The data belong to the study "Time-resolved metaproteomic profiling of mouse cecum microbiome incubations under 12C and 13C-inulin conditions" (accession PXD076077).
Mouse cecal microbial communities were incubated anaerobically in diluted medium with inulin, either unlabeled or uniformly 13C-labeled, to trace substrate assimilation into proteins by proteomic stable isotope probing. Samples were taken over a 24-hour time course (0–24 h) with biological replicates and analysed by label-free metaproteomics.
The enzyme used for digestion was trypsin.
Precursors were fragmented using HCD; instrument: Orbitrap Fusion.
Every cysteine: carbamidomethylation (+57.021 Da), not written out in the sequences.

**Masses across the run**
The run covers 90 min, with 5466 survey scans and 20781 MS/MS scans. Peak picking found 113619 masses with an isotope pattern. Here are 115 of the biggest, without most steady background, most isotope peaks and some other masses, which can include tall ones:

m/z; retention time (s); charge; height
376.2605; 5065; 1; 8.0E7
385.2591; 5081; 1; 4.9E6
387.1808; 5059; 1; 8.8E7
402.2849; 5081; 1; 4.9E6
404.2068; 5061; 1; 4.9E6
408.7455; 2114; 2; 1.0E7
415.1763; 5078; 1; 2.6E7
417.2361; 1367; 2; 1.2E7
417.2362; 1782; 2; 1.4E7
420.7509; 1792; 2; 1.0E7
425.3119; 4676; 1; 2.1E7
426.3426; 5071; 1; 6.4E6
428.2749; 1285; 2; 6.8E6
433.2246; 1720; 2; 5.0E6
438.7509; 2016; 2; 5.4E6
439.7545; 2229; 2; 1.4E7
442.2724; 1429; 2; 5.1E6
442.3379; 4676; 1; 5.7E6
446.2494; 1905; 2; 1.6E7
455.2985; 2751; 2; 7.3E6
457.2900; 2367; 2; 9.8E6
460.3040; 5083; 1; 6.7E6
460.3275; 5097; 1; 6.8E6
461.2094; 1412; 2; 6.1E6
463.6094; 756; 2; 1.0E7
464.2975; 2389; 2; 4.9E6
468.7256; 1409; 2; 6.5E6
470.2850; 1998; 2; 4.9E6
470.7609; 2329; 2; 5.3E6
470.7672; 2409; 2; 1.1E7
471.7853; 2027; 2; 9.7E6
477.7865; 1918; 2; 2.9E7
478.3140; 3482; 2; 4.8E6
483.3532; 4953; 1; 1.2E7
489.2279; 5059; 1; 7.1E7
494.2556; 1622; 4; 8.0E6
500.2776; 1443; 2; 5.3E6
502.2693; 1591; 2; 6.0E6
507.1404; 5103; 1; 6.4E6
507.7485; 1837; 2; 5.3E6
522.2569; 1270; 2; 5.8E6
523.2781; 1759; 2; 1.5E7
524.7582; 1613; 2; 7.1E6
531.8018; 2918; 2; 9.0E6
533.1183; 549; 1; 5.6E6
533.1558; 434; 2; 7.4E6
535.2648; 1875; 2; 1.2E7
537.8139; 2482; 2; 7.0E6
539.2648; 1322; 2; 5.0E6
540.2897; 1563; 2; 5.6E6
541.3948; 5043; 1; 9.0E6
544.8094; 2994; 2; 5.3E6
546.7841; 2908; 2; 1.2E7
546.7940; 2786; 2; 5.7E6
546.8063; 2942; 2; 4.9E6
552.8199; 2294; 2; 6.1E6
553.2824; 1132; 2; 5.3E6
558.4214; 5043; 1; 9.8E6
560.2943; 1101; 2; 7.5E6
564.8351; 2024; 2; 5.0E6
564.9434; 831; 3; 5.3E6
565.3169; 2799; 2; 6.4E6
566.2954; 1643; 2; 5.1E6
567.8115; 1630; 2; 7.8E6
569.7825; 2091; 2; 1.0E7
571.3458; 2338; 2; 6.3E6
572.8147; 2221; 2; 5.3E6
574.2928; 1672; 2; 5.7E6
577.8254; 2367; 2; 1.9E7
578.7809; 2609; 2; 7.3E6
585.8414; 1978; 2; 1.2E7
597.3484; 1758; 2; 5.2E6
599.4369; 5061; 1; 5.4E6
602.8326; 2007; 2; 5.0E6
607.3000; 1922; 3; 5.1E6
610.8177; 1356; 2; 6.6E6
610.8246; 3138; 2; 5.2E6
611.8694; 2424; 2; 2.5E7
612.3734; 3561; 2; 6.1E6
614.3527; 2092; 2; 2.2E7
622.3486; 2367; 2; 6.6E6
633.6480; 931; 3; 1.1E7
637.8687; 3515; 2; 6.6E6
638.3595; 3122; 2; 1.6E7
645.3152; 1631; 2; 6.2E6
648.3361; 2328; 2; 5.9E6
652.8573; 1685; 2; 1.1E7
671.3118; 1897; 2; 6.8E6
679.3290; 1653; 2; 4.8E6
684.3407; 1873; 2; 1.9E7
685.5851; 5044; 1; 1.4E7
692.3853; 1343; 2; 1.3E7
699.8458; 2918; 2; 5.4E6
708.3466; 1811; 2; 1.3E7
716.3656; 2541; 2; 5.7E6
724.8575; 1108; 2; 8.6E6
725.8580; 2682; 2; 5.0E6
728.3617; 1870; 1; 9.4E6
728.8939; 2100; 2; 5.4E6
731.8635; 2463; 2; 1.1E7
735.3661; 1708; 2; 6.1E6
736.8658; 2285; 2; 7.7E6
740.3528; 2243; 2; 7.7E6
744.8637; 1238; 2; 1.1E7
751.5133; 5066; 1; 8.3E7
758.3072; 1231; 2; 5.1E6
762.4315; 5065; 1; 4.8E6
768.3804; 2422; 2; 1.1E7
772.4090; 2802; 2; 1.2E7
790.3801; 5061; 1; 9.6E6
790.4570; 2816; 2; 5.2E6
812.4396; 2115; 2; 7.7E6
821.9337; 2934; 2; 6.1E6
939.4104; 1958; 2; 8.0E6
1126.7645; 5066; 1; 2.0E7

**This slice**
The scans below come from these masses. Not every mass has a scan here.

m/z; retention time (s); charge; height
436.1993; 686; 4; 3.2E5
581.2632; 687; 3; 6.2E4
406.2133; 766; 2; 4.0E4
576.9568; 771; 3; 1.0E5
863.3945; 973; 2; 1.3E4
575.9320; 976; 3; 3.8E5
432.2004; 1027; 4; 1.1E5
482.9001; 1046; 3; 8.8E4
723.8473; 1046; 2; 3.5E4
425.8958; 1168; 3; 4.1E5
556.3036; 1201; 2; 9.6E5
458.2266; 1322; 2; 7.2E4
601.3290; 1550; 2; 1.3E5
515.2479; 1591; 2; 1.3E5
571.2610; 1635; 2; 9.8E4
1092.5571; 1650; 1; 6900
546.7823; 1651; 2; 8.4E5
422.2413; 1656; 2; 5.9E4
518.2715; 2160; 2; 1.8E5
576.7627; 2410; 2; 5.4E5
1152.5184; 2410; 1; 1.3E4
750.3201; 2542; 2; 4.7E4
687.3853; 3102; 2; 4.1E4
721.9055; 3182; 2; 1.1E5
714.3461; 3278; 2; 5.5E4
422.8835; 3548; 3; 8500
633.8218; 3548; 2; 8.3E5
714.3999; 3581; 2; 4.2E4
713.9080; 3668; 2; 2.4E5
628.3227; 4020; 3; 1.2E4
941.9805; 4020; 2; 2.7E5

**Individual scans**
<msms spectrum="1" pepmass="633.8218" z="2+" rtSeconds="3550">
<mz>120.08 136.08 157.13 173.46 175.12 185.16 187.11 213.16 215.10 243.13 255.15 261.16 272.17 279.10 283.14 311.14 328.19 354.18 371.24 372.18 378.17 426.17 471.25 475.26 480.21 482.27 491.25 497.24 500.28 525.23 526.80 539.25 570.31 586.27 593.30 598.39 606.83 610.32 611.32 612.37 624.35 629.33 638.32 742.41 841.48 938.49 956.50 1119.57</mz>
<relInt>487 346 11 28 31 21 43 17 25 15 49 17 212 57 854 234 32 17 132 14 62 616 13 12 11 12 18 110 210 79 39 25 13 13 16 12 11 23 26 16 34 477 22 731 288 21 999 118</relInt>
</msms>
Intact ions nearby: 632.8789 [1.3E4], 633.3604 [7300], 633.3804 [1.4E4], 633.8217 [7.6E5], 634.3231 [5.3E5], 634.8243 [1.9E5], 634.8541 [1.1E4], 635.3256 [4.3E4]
Top hit: FYDVLEEVPR (confidence 0.99)
Peak identities:
m/z 120.08: imm. F
m/z 136.08: imm. Y
m/z 175.12: y1
m/z 185.16: internal VL-CO
m/z 187.11: internal DV-CO
m/z 213.16: internal VL
m/z 215.10: internal DV
m/z 243.13: internal LE
m/z 255.15: y2-NH3
m/z 272.17: y2
m/z 279.10: internal YD
m/z 283.14: a2
m/z 311.14: b2
m/z 328.19: internal DVL
m/z 371.24: y3
m/z 372.18: internal LEE
m/z 378.17: internal YDV
m/z 426.17: b3
m/z 471.25: internal VLEE
m/z 482.27: y4-H2O
m/z 491.25: internal YDVL
m/z 497.24: a4
m/z 500.28: y4
m/z 525.23: b4
m/z 610.32: a5
m/z 611.32: y5-H2O
m/z 629.33: y5
m/z 638.32: b5
m/z 742.41: y6
m/z 841.48: y7
m/z 938.49: y8-H2O
m/z 956.50: y8
m/z 1119.57: y9

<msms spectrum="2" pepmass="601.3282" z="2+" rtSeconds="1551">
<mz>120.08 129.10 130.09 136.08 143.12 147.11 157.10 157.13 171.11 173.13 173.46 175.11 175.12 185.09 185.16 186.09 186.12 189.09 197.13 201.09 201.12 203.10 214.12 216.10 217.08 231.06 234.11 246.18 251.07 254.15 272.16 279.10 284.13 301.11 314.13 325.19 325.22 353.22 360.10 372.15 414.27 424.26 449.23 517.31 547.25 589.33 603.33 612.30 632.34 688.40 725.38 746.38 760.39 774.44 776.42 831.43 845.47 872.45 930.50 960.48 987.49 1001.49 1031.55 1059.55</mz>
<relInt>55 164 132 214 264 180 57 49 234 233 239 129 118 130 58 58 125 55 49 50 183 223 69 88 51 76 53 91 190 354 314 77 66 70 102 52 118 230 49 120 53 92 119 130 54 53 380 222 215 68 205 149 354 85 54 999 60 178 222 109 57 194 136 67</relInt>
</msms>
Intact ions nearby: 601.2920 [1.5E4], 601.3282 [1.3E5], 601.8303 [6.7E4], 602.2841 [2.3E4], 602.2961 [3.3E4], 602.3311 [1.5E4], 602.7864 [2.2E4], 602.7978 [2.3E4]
Top hit: GLTVAQDTQLR (confidence 0.99)
Peak identities:
m/z 143.12: a2
m/z 171.11: b2
m/z 175.12: y1
m/z 254.15: b3-H2O
m/z 272.16: b3
m/z 353.22: b4-H2O
m/z 424.26: b5-H2O
m/z 517.31: y4
m/z 632.34: y5
m/z 760.39: y6
m/z 831.43: y7
m/z 930.50: y8
m/z 1031.55: y9

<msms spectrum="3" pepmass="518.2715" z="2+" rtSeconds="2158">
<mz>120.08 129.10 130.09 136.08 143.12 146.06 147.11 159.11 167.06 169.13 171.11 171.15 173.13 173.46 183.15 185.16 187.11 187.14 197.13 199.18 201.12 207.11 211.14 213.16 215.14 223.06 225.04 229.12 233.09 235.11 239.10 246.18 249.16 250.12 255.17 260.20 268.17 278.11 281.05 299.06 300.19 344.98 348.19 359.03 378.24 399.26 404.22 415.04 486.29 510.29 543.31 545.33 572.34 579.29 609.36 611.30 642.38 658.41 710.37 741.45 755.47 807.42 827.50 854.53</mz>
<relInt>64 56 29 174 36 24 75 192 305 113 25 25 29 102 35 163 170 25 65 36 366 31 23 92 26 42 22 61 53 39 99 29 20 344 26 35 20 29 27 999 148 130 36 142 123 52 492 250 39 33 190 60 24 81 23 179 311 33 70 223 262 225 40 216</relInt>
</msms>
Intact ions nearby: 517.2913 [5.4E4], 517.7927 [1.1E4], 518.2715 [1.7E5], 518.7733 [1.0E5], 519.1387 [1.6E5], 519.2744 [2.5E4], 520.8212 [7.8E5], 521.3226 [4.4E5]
Top hit: DLPVSTFEK (confidence 0.70) or something else (confidence 0.30)
Peak identities:
m/z 120.08: imm. F
m/z 129.10: y1-H2O
m/z 130.09: y1-NH3
m/z 147.11: y1
m/z 201.12: a2
m/z 229.12: b2
m/z 404.22: y7++
m/z 611.30: y5
m/z 710.37: y6
m/z 807.42: y7

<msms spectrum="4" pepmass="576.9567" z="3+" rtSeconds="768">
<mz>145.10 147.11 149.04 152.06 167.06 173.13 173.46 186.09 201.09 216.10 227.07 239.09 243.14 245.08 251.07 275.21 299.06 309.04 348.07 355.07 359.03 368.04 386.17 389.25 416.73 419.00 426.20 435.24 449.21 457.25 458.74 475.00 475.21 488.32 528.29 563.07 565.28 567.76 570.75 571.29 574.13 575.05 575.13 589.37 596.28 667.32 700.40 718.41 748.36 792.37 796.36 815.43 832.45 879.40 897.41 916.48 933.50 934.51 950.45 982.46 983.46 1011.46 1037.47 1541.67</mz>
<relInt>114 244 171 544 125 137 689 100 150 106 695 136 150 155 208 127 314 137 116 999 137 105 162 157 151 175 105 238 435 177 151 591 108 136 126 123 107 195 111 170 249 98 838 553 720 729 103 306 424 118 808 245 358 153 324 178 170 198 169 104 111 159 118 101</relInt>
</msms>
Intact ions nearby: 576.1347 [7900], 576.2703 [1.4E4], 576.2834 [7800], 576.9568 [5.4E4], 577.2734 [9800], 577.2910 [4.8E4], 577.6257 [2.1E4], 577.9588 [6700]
Top hit: REYFAETNETVNKK (confidence 0.99)
Peak identities:
m/z 147.11: y1
m/z 275.21: y2
m/z 389.25: y3
m/z 416.73: y7++
m/z 449.21: b3
m/z 458.74: y8-NH3++
m/z 488.32: y4
m/z 570.75: b9++
m/z 589.37: y5
m/z 596.28: b4
m/z 667.32: b5
m/z 700.40: y6-H2O
m/z 718.41: y6
m/z 796.36: b6
m/z 815.43: y7-NH3
m/z 832.45: y7
m/z 879.40: b7-H2O
m/z 897.41: b7
m/z 916.48: y8-NH3
m/z 933.50: y8
m/z 934.51: y8 13C
m/z 983.46: a8
m/z 1011.46: b8

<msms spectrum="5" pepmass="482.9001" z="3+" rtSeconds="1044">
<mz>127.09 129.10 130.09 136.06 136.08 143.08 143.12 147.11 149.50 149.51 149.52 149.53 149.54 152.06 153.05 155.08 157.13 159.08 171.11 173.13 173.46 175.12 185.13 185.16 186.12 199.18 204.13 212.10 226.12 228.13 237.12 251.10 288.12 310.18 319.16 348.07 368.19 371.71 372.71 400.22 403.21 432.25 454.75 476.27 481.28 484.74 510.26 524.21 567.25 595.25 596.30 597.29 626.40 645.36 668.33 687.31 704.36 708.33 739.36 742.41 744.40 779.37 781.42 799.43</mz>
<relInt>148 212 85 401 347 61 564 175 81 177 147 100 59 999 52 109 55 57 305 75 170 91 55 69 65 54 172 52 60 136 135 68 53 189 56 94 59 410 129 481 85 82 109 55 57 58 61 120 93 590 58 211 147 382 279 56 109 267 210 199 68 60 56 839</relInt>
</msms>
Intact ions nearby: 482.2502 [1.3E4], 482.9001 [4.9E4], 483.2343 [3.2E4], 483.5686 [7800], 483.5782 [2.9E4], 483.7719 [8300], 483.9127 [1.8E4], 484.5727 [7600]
Top hit: HEEAGALAASAEYK (confidence 0.99)
Peak identities:
m/z 129.10: y1-H2O
m/z 130.09: y1-NH3
m/z 136.08: imm. Y
m/z 147.11: y1
m/z 288.12: internal SAE
m/z 310.18: y2
m/z 510.26: y4
m/z 524.21: b5
m/z 567.25: a6
m/z 595.25: b6
m/z 597.29: y5
m/z 668.33: y6
m/z 708.33: b7
m/z 739.36: y7
m/z 779.37: b8

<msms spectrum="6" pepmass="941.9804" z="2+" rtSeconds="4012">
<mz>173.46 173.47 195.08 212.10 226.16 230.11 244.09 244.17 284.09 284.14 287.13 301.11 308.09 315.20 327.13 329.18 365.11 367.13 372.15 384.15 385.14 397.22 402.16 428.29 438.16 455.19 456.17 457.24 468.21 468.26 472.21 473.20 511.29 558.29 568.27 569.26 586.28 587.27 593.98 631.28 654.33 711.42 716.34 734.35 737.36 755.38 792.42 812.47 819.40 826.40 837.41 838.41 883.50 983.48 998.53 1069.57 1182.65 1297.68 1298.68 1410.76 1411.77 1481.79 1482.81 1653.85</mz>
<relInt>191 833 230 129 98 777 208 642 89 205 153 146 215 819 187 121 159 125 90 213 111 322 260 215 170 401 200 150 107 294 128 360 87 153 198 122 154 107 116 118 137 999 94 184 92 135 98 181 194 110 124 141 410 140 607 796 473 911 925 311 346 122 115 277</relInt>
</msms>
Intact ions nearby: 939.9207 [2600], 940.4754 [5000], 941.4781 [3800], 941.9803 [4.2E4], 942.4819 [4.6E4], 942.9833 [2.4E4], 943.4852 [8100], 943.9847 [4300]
Top hit: TQGDAIDLADATPWIAPK (confidence 0.99)
Peak identities:
m/z 212.10: b2-H2O
m/z 226.16: y2-H2O
m/z 230.11: b2
m/z 244.09: internal GDA
m/z 244.17: y2
m/z 284.14: internal PW
m/z 287.13: b3
m/z 301.11: internal QGD
m/z 315.20: y3
m/z 372.15: internal QGDA
m/z 384.15: b4-H2O
m/z 385.14: b4-NH3
m/z 397.22: internal PWI
m/z 402.16: b4
m/z 428.29: y4
m/z 455.19: b5-H2O
m/z 456.17: b5-NH3
m/z 468.26: internal PWIA
m/z 473.20: b5
m/z 558.29: a6
m/z 568.27: b6-H2O
m/z 569.26: b6-NH3
m/z 586.28: b6
m/z 711.42: y6
m/z 812.47: y7
m/z 883.50: y8
m/z 998.53: y9
m/z 1069.57: y10
m/z 1182.65: y11
m/z 1297.68: y12
m/z 1298.68: y12 13C
m/z 1410.76: y13
m/z 1411.77: y13 13C
m/z 1481.79: y14
m/z 1653.85: y16

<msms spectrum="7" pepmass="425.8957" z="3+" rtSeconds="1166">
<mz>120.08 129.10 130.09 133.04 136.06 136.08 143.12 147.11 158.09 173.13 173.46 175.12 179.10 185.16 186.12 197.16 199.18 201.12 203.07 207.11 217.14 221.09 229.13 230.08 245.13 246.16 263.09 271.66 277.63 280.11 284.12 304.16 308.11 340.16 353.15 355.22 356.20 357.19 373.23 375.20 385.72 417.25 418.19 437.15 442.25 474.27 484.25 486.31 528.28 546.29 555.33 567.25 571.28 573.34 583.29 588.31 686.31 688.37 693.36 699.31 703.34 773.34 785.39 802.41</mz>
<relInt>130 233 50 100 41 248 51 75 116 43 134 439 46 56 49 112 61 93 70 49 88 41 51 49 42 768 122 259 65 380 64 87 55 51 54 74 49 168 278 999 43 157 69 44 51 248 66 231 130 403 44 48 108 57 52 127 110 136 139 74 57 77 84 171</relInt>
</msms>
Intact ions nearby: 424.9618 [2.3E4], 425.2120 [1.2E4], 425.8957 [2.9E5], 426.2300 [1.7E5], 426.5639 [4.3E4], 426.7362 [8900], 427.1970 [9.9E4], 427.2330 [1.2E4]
Top hit: unidentified

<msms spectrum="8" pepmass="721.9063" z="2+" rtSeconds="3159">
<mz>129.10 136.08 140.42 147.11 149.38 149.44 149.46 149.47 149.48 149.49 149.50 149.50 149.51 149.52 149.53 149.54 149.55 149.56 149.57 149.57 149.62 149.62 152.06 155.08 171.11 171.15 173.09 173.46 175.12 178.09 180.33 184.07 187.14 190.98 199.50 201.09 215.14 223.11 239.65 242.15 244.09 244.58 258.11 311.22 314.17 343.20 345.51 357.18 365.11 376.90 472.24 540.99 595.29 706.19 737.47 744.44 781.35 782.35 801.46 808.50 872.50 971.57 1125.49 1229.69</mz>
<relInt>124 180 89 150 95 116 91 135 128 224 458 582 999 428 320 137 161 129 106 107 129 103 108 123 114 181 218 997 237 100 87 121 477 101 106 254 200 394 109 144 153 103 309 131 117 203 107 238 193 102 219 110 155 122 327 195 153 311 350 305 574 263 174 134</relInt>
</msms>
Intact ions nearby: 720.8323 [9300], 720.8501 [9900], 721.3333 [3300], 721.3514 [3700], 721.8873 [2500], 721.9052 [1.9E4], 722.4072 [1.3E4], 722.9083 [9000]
Top hit: TIQEVAGPLM[Oxidation]LVR (confidence 0.99)
Peak identities:
m/z 175.12: y1
m/z 187.14: a2
m/z 215.14: b2
m/z 343.20: b3
m/z 472.24: b4
m/z 737.47: y7-CH4SO
m/z 744.44: y6
m/z 801.46: y7
m/z 808.50: y8-CH4SO
m/z 872.50: y8
m/z 971.57: y9

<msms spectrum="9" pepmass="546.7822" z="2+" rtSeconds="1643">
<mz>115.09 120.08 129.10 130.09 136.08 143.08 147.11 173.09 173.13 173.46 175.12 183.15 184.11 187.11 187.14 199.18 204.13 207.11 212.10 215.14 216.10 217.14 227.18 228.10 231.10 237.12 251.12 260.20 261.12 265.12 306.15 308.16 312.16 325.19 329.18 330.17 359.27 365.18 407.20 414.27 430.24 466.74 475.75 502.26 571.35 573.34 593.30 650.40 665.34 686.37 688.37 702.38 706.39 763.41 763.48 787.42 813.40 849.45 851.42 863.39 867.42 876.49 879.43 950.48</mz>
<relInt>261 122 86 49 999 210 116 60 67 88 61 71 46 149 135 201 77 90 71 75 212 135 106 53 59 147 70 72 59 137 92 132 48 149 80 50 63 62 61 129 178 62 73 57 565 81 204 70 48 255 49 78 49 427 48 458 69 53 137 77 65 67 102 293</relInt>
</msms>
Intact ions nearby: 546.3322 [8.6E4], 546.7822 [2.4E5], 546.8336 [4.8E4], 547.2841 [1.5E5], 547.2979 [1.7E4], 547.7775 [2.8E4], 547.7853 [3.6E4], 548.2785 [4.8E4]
Top hit: AAYTDPDVLK (confidence 0.99)
Peak identities:
m/z 115.09: a2
m/z 129.10: y1-H2O
m/z 130.09: y1-NH3
m/z 136.08: imm. Y
m/z 143.08: b2
m/z 147.11: y1
m/z 237.12: internal YT-CO
m/z 260.20: y2
m/z 265.12: internal YT
m/z 306.15: b3
m/z 312.16: internal PDV
m/z 359.27: y3
m/z 466.74: y8-H2O++
m/z 475.75: y8++
m/z 502.26: y9-H2O++
m/z 571.35: y5
m/z 686.37: y6
m/z 787.42: y7
m/z 950.48: y8
Probable co-eluting peptide: TNIIHVPIGK/2 at m/z 546.33, with y2 204.13, b2 216.10, b3 329.18, y4 414.27, y6 650.40, y7 763.48

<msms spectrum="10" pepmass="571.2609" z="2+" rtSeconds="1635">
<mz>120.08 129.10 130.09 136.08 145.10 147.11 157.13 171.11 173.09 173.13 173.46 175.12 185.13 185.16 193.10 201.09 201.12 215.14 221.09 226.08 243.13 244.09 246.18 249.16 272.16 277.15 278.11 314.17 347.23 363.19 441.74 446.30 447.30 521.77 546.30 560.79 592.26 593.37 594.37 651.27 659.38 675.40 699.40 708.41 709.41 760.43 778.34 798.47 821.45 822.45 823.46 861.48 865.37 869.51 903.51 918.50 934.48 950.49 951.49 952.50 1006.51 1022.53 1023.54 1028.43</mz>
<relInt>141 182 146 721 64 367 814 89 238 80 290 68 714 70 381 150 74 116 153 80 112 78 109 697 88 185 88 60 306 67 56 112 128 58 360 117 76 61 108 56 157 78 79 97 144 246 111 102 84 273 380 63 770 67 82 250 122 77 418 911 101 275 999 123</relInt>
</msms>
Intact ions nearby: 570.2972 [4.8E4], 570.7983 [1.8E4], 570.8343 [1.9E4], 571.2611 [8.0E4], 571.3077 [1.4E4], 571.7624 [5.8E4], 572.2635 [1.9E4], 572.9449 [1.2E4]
Top hit: LYSWNDTN[Deamidated]K (confidence 0.95)
Peak identities:
m/z 129.10: y1-H2O
m/z 130.09: y1-NH3
m/z 136.08: imm. Y
m/z 147.11: y1
m/z 249.16: a2
m/z 277.15: b2
m/z 363.19: y3
m/z 592.26: y5
m/z 778.34: y6
m/z 865.37: y7
m/z 1028.43: y8

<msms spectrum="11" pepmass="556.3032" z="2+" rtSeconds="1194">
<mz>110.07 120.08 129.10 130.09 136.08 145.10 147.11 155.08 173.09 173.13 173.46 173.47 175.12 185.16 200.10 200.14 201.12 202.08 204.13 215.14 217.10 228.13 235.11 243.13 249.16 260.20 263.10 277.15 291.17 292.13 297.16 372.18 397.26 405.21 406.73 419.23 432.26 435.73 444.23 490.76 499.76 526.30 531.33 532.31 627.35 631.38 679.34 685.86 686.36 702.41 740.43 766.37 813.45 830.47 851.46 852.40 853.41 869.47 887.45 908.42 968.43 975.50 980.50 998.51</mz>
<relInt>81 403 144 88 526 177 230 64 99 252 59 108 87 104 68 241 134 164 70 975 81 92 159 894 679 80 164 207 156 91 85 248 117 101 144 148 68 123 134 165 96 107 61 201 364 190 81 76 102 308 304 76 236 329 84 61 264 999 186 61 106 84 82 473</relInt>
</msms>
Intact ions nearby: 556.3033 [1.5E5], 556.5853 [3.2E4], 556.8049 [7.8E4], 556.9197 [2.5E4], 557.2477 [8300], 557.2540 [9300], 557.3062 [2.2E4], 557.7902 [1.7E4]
Top hit: IQ[Deamidated]ELTEHLK (confidence 0.99)
Peak identities:
m/z 110.07: imm. H
m/z 129.10: y1-H2O
m/z 130.09: y1-NH3
m/z 147.11: y1
m/z 215.14: a2
m/z 243.13: b2
m/z 260.20: y2
m/z 372.18: b3
m/z 397.26: y3
m/z 490.76: y8-H2O++
m/z 499.76: y8++
m/z 526.30: y4
m/z 627.35: y5
m/z 740.43: y6
m/z 851.46: y7-H2O
m/z 852.40: b7
m/z 869.47: y7
m/z 980.50: y8-H2O
m/z 998.51: y8

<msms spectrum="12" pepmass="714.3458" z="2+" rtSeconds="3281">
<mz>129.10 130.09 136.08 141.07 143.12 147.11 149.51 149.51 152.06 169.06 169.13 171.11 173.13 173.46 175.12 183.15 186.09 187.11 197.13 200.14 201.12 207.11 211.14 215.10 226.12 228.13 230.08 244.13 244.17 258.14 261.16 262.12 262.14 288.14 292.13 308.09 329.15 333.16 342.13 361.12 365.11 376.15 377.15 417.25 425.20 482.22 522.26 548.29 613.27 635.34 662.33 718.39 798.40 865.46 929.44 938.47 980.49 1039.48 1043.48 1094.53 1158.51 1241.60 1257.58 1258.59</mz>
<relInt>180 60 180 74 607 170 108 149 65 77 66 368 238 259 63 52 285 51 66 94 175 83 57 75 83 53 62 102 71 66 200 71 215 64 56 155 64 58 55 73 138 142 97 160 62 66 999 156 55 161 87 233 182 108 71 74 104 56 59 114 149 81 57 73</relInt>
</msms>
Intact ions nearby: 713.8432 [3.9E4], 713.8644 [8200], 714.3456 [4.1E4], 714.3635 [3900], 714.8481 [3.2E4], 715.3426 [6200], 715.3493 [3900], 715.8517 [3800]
Top hit: GIVDNMYLPYDK (confidence 0.99)
Peak identities:
m/z 129.10: y1-H2O
m/z 130.09: y1-NH3
m/z 136.08: imm. Y
m/z 143.12: a2
m/z 147.11: y1
m/z 171.11: b2
m/z 183.15: internal LP-CO
m/z 187.11: internal VD-CO
m/z 211.14: internal LP
m/z 215.10: internal VD
m/z 230.08: internal DN
m/z 244.13: y2-H2O
m/z 262.14: y2
m/z 329.15: internal VDN
m/z 361.12: internal DNM
m/z 376.15: internal PYD
m/z 425.20: y3
m/z 482.22: b5-NH3
m/z 522.26: y4
m/z 613.27: b6-NH3
m/z 635.34: y5
m/z 798.40: y6
m/z 929.44: y7
m/z 1043.48: y8
m/z 1158.51: y9
m/z 1257.58: y10
m/z 1258.59: y10 13C

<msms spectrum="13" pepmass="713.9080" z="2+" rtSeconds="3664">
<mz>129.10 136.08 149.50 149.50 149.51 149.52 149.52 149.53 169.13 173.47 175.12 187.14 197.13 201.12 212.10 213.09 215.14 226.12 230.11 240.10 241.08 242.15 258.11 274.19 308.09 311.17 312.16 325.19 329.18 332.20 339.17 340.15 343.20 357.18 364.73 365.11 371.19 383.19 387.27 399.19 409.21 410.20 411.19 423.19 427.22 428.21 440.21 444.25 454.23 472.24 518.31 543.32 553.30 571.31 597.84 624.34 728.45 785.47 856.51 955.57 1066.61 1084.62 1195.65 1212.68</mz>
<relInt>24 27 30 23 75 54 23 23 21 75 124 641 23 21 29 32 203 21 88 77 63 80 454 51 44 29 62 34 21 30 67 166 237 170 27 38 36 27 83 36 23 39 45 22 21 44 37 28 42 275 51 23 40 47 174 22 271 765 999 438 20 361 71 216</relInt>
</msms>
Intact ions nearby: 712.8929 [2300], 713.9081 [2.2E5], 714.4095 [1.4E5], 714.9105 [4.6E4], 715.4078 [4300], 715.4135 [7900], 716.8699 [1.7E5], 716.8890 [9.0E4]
Relative to scan 8, the neutral mass is about 16.00 Da lighter. Shared peaks include that scan's b2, b3, b4 and y1. Shifted by that mass: that scan's y6 to 728.45, y7 to 785.47, y8 to 856.51, y9 to 955.57.
Top hit: TIQEVAGPLMLVR (confidence 0.99)
Peak identities:
m/z 175.12: y1
m/z 187.14: a2
m/z 197.13: b2-H2O
m/z 215.14: b2
m/z 226.12: internal AGP
m/z 230.11: internal QE-CO
m/z 240.10: internal QE-H2O
m/z 242.15: internal IQ
m/z 258.11: internal QE
m/z 274.19: y2
m/z 325.19: b3-H2O
m/z 339.17: internal QEV-H2O
m/z 343.20: b3
m/z 357.18: internal QEV
m/z 364.73: y6++
m/z 371.19: internal IQE
m/z 387.27: y3
m/z 428.21: internal QEVA
m/z 444.25: a4
m/z 454.23: b4-H2O
m/z 472.24: b4
m/z 518.31: y4
m/z 543.32: a5
m/z 553.30: b5-H2O
m/z 571.31: b5
m/z 597.84: y11-H2O++
m/z 624.34: b6-H2O
m/z 728.45: y6
m/z 785.47: y7
m/z 856.51: y8
m/z 955.57: y9
m/z 1066.61: y10-H2O
m/z 1084.62: y10
m/z 1195.65: y11-NH3
m/z 1212.68: y11

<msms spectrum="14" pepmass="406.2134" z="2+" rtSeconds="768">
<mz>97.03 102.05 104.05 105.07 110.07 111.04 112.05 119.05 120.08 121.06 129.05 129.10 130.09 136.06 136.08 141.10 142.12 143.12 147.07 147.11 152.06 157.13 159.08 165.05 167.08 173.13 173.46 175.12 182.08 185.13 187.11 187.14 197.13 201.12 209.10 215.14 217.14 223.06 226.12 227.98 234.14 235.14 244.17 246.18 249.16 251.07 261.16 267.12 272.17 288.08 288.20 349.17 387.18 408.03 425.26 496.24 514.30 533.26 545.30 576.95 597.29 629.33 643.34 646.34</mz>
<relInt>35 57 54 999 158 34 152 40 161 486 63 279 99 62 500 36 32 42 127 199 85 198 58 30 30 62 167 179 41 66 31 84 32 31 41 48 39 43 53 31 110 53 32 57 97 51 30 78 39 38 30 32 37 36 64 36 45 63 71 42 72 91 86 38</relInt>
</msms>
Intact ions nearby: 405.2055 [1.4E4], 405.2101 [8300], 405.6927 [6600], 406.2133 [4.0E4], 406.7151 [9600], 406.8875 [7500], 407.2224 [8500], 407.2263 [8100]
Top hit: ITTFSDK (confidence 0.40) or LTTFDSK (confidence 0.10) or TLFESSK (confidence 0.05) or something else (confidence 0.45)
Peak identities (top candidate):
m/z 120.08: imm. F
m/z 129.10: y1-H2O
m/z 130.09: y1-NH3
m/z 147.11: y1
m/z 187.14: a2
m/z 197.13: b2-H2O
m/z 215.14: b2
m/z 349.17: y3
m/z 496.24: y4
m/z 597.29: y5

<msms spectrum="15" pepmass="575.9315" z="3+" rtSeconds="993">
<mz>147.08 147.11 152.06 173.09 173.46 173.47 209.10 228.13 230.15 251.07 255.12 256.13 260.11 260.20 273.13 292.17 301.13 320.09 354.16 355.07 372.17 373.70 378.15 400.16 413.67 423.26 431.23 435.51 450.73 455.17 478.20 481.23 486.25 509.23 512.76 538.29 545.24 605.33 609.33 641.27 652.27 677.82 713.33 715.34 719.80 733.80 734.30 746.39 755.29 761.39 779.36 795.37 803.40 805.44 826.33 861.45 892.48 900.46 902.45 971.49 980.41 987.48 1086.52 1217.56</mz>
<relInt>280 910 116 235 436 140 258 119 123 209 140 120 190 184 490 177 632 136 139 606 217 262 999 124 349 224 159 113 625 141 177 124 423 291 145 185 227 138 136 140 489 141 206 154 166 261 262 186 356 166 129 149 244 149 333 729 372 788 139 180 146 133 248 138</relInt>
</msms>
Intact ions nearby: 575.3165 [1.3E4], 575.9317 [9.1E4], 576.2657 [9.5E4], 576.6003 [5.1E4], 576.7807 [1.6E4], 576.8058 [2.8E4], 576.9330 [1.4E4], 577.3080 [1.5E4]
Top hit: HYAHMDAPGHADYIK (confidence 0.99)
Peak identities:
m/z 147.11: y1
m/z 209.10: internal AH
m/z 255.12: b4++
m/z 260.20: y2
m/z 273.13: a2
m/z 301.13: b2
m/z 354.16: b3-H2O
m/z 372.17: b3
m/z 373.70: y6++
m/z 378.15: b6++
m/z 413.67: b7++
m/z 423.26: y3
m/z 450.73: y8++
m/z 455.17: internal AHMD
m/z 478.20: internal PGHAD
m/z 481.23: a4
m/z 486.25: y9++
m/z 509.23: b4
m/z 538.29: y4
m/z 609.33: y5
m/z 641.27: internal PGHADY
m/z 652.27: b12++
m/z 677.82: y12++
m/z 713.33: y13++
m/z 733.80: b13++
m/z 734.30: b13++ 13C
m/z 746.39: y6
m/z 755.29: b6
m/z 803.40: y7
m/z 826.33: b7
m/z 900.46: y8
m/z 971.49: y9
m/z 980.41: b9
m/z 1086.52: y10
m/z 1217.56: y11

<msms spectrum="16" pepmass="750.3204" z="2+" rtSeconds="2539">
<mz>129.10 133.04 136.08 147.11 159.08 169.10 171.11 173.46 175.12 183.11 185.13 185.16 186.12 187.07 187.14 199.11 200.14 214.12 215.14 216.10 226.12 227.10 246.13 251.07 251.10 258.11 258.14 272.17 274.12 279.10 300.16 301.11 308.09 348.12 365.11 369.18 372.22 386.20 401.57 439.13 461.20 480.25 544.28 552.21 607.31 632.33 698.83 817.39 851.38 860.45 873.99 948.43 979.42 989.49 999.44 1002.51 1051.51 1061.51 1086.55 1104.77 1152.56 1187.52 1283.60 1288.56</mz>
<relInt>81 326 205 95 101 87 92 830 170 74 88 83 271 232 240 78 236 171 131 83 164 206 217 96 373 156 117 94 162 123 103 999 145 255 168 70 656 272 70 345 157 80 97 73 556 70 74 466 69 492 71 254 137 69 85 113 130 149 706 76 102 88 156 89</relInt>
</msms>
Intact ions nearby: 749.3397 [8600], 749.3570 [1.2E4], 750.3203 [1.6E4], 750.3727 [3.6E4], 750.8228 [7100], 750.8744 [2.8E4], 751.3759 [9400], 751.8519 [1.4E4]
Top hit: DYCLMGCVEPQK (confidence 0.95)
Peak identities:
m/z 129.10: y1-H2O
m/z 133.04: imm. C(cam)
m/z 136.08: imm. Y
m/z 147.11: y1
m/z 251.10: a2
m/z 258.14: y2-NH3
m/z 279.10: b2
m/z 372.22: y3
m/z 439.13: b3
m/z 552.21: b4
m/z 817.39: y7
m/z 948.43: y8
m/z 1061.51: y9

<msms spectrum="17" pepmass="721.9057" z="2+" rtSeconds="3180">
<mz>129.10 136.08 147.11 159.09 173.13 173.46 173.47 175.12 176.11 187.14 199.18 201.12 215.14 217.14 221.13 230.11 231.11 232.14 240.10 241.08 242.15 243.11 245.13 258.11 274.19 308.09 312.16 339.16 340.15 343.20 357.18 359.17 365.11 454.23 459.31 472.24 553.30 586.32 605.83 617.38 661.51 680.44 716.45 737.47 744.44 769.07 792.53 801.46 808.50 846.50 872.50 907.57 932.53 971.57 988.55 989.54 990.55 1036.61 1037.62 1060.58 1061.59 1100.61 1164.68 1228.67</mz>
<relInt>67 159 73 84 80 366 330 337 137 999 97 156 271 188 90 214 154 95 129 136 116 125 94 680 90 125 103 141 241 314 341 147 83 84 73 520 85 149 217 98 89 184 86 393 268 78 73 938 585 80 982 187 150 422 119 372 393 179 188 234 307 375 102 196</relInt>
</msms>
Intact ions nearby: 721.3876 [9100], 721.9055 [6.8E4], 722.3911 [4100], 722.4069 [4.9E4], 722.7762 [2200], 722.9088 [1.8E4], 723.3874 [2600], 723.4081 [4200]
The same precursor as scan 8 and at about the same time. Recurring here: scan 8's b2, b3, b4, y1, y6, y7, y8 and y9.
Top hit: TIQEVAGPLM[Oxidation]LVR (confidence 0.99)
Peak identities:
m/z 175.12: y1
m/z 187.14: a2
m/z 215.14: b2
m/z 230.11: internal QE-CO
m/z 240.10: internal QE-H2O
m/z 242.15: internal IQ
m/z 258.11: internal QE
m/z 274.19: y2
m/z 339.16: internal QEV-H2O
m/z 343.20: b3
m/z 357.18: internal QEV
m/z 454.23: b4-H2O
m/z 472.24: b4
m/z 553.30: b5-H2O
m/z 605.83: y11-H2O++
m/z 680.44: y6-CH4SO
m/z 737.47: y7-CH4SO
m/z 744.44: y6
m/z 801.46: y7
m/z 808.50: y8-CH4SO
m/z 872.50: y8
m/z 907.57: y9-CH4SO
m/z 971.57: y9
m/z 1036.61: y10-CH4SO
m/z 1037.62: y10-CH4SO 13C
m/z 1100.61: y10
m/z 1228.67: y11

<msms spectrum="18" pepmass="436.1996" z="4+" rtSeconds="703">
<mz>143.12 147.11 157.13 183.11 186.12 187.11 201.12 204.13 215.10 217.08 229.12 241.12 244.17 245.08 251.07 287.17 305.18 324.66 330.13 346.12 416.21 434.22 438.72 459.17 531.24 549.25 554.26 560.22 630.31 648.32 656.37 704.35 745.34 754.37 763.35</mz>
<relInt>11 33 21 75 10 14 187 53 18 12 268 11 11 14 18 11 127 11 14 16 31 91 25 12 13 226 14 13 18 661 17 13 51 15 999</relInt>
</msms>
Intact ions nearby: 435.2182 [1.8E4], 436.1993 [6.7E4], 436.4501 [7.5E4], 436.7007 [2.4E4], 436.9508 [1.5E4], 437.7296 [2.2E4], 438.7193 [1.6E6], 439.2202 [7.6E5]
Top hit: YWM[Oxidation]HGEFLLDETGK (confidence 0.90)
Peak identities:
m/z 147.11: y1
m/z 186.12: y2-H2O
m/z 187.11: y2-NH3
m/z 204.13: y2
m/z 287.17: y3-H2O
m/z 305.18: y3
m/z 416.21: y4-H2O
m/z 434.22: y4
m/z 531.24: y5-H2O
m/z 549.25: y5

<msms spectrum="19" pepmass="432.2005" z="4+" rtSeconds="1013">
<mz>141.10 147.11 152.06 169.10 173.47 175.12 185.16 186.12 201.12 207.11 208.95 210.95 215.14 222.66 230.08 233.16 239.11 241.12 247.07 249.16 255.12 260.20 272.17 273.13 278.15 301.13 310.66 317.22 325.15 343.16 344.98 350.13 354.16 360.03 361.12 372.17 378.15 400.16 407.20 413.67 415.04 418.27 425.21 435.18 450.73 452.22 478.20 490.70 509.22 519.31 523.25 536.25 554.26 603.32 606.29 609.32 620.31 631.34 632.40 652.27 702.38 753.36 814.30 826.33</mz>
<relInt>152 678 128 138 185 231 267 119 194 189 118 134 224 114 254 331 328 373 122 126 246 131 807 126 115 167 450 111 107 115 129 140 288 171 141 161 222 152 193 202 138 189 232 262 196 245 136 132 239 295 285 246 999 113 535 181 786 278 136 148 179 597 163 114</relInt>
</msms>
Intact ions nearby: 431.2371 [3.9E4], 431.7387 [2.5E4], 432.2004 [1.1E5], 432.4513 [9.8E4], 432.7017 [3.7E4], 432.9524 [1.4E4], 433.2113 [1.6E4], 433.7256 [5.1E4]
Same neutral mass as scan 15, in a different charge state and at about the same time. The peaks in common include that scan's b6++, b7, b7++, b12++, y1, y2, y5 and y8++.
Top hit: HYAHMDAPGHADYIK (confidence 0.99)
Peak identities:
m/z 147.11: y1
m/z 255.12: b4++
m/z 260.20: y2
m/z 273.13: a2
m/z 301.13: b2
m/z 350.13: internal ADY
m/z 354.16: b3-H2O
m/z 372.17: b3
m/z 378.15: b6++
m/z 413.67: b7++
m/z 435.18: b12+++
m/z 450.73: y8++
m/z 478.20: internal PGHAD
m/z 490.70: b9++
m/z 509.22: b4
m/z 609.32: y5
m/z 652.27: b12++
m/z 826.33: b7

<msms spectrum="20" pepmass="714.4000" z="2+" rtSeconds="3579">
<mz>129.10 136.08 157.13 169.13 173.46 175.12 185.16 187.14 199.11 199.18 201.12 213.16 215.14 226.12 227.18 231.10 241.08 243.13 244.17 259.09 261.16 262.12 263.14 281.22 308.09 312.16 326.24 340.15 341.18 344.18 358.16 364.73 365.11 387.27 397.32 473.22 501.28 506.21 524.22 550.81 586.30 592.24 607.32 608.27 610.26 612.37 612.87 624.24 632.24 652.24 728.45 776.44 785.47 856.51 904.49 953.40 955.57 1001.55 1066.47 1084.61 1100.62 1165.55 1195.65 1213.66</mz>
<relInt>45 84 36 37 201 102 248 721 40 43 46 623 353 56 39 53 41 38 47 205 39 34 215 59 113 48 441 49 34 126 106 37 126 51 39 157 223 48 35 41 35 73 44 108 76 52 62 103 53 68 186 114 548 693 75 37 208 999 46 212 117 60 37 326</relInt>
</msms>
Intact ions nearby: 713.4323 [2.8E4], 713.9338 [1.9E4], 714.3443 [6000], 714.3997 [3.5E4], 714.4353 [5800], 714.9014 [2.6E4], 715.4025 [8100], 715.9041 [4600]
Compared with scan 13, the neutral mass is about 0.98 Da heavier. The peaks in common include that scan's y1, y3, y6, y6++, y7, y8, y9 and y10. Moved by the same mass: that scan's b3 to 344.18, b4 to 473.22, y11 to 1213.66.
Top hit: TIQ[Deamidated]EVAGPLMLVR (confidence 0.99)
Peak identities:
m/z 175.12: y1
m/z 185.16: internal LV-CO
m/z 187.14: a2
m/z 213.16: internal LV
m/z 215.14: b2
m/z 226.12: internal AGP
m/z 231.10: internal Q[Deamidated]E-CO
m/z 241.08: internal Q[Deamidated]E-H2O
m/z 243.13: internal IQ[Deamidated]
m/z 259.09: internal Q[Deamidated]E
m/z 340.15: internal Q[Deamidated]EV-H2O
m/z 344.18: b3
m/z 358.16: internal Q[Deamidated]EV
m/z 364.73: y6++
m/z 387.27: y3
m/z 473.22: b4
m/z 501.28: y4-NH3
m/z 728.45: y6
m/z 785.47: y7
m/z 856.51: y8
m/z 955.57: y9
m/z 1084.61: y10
m/z 1195.65: y11-H2O
m/z 1213.66: y11

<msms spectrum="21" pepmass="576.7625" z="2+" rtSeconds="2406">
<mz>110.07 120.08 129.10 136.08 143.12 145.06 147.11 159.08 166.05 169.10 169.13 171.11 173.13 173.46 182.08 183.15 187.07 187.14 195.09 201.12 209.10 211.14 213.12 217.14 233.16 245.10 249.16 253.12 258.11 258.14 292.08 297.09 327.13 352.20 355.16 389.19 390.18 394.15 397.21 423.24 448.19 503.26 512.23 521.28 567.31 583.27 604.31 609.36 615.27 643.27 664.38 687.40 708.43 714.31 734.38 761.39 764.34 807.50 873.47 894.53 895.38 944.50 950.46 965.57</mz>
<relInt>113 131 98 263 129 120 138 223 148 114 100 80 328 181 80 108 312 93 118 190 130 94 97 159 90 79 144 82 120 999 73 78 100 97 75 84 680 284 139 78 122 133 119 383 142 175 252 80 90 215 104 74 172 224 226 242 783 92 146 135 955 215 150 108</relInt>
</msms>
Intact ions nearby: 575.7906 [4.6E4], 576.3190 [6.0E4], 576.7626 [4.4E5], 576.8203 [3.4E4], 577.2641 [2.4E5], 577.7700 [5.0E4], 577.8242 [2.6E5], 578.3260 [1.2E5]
Top hit: SGIMCTIHAY (confidence 0.99)
Peak identities:
m/z 110.07: imm. H
m/z 136.08: imm. Y
m/z 145.06: b2
m/z 182.08: y1
m/z 253.12: y2
m/z 258.14: b3
m/z 352.20: internal TIH
m/z 389.19: b4
m/z 390.18: y3
m/z 423.24: internal TIHA
m/z 448.19: y7++
m/z 503.26: y4
m/z 512.23: internal CTIH
m/z 604.31: y5
m/z 764.34: y6
m/z 895.38: y7

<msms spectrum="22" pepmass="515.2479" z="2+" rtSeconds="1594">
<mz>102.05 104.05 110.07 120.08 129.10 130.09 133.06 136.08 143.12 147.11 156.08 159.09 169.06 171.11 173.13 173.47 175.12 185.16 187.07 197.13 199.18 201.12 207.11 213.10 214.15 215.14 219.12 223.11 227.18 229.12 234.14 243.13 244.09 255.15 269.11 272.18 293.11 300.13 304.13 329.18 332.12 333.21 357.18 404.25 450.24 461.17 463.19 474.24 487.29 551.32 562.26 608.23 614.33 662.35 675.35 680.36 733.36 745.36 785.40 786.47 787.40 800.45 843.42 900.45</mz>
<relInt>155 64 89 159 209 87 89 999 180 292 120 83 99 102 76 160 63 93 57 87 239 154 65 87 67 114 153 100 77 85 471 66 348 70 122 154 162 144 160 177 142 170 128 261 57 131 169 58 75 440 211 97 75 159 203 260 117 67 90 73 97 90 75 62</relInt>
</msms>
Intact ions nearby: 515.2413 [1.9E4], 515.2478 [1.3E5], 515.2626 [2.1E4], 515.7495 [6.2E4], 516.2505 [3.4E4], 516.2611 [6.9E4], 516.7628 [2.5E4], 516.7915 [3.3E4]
Top hit: EGYEFAVSK (confidence 0.99)
Peak identities:
m/z 102.05: a1
m/z 120.08: imm. F
m/z 129.10: y1-H2O
m/z 130.09: y1-NH3
m/z 136.08: imm. Y
m/z 143.12: internal AV-CO
m/z 147.11: y1
m/z 169.06: b2-H2O
m/z 171.11: internal AV
m/z 187.07: b2
m/z 234.14: y2
m/z 293.11: internal YE
m/z 332.12: b3-H2O
m/z 333.21: y3
m/z 404.25: y4
m/z 461.17: b4-H2O
m/z 551.32: y5
m/z 608.23: b5-H2O
m/z 662.35: y6-H2O
m/z 680.36: y6
m/z 843.42: y7
m/z 900.45: y8

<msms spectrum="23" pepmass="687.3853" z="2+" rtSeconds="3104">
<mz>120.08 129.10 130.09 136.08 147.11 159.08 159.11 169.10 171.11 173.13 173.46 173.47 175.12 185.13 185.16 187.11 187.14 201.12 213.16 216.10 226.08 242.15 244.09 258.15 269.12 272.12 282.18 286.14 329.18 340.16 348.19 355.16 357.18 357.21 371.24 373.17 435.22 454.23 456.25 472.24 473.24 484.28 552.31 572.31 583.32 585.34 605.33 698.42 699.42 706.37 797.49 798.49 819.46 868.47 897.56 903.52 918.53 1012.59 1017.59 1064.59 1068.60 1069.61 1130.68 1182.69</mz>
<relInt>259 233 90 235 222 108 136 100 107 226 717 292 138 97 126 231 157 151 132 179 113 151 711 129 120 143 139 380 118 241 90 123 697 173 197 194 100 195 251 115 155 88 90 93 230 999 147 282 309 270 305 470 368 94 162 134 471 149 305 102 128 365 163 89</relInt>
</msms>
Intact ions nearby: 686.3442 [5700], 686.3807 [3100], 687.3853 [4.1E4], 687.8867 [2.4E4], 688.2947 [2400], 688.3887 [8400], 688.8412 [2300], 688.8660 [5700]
Top hit: NELVVLTGLSGSGK (confidence 0.99)
Peak identities:
m/z 129.10: y1-H2O
m/z 130.09: y1-NH3
m/z 147.11: y1
m/z 187.11: y2-NH3
m/z 216.10: a2
m/z 226.08: b2-H2O
m/z 244.09: b2
m/z 258.15: internal GLS
m/z 329.18: a3
m/z 348.19: y4
m/z 357.18: b3
m/z 435.22: y5
m/z 456.25: b4
m/z 605.33: y7
m/z 706.37: y8
m/z 819.46: y9
m/z 918.53: y10
m/z 1017.59: y11
m/z 1130.68: y12

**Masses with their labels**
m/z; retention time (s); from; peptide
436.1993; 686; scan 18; YWM[Oxidation]HGEFLLDETGK
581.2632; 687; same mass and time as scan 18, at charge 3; YWM[Oxidation]HGEFLLDETGK
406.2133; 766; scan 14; ITTFSDK (only a guess)
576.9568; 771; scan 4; REYFAETNETVNKK
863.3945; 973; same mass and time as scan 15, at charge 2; HYAHMDAPGHADYIK
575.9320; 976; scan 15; HYAHMDAPGHADYIK
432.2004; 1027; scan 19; HYAHMDAPGHADYIK
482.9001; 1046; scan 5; HEEAGALAASAEYK
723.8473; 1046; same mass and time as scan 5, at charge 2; HEEAGALAASAEYK
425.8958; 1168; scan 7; unknown
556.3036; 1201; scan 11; IQ[Deamidated]ELTEHLK
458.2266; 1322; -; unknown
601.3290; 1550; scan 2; GLTVAQDTQLR
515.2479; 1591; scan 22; EGYEFAVSK
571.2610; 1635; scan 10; LYSWNDTN[Deamidated]K
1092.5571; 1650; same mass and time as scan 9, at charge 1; AAYTDPDVLK
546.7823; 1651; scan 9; AAYTDPDVLK
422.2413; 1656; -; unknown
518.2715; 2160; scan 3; DLPVSTFEK (uncertain)
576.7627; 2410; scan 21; SGIMCTIHAY
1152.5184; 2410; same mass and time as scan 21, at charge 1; SGIMCTIHAY
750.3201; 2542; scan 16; DYCLMGCVEPQK
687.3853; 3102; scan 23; NELVVLTGLSGSGK
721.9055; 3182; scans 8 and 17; TIQEVAGPLM[Oxidation]LVR
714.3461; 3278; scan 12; GIVDNMYLPYDK
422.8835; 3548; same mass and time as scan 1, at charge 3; FYDVLEEVPR
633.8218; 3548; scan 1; FYDVLEEVPR
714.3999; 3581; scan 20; TIQ[Deamidated]EVAGPLMLVR
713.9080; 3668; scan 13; TIQEVAGPLMLVR
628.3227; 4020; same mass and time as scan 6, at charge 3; TQGDAIDLADATPWIAPK
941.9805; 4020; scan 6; TQGDAIDLADATPWIAPK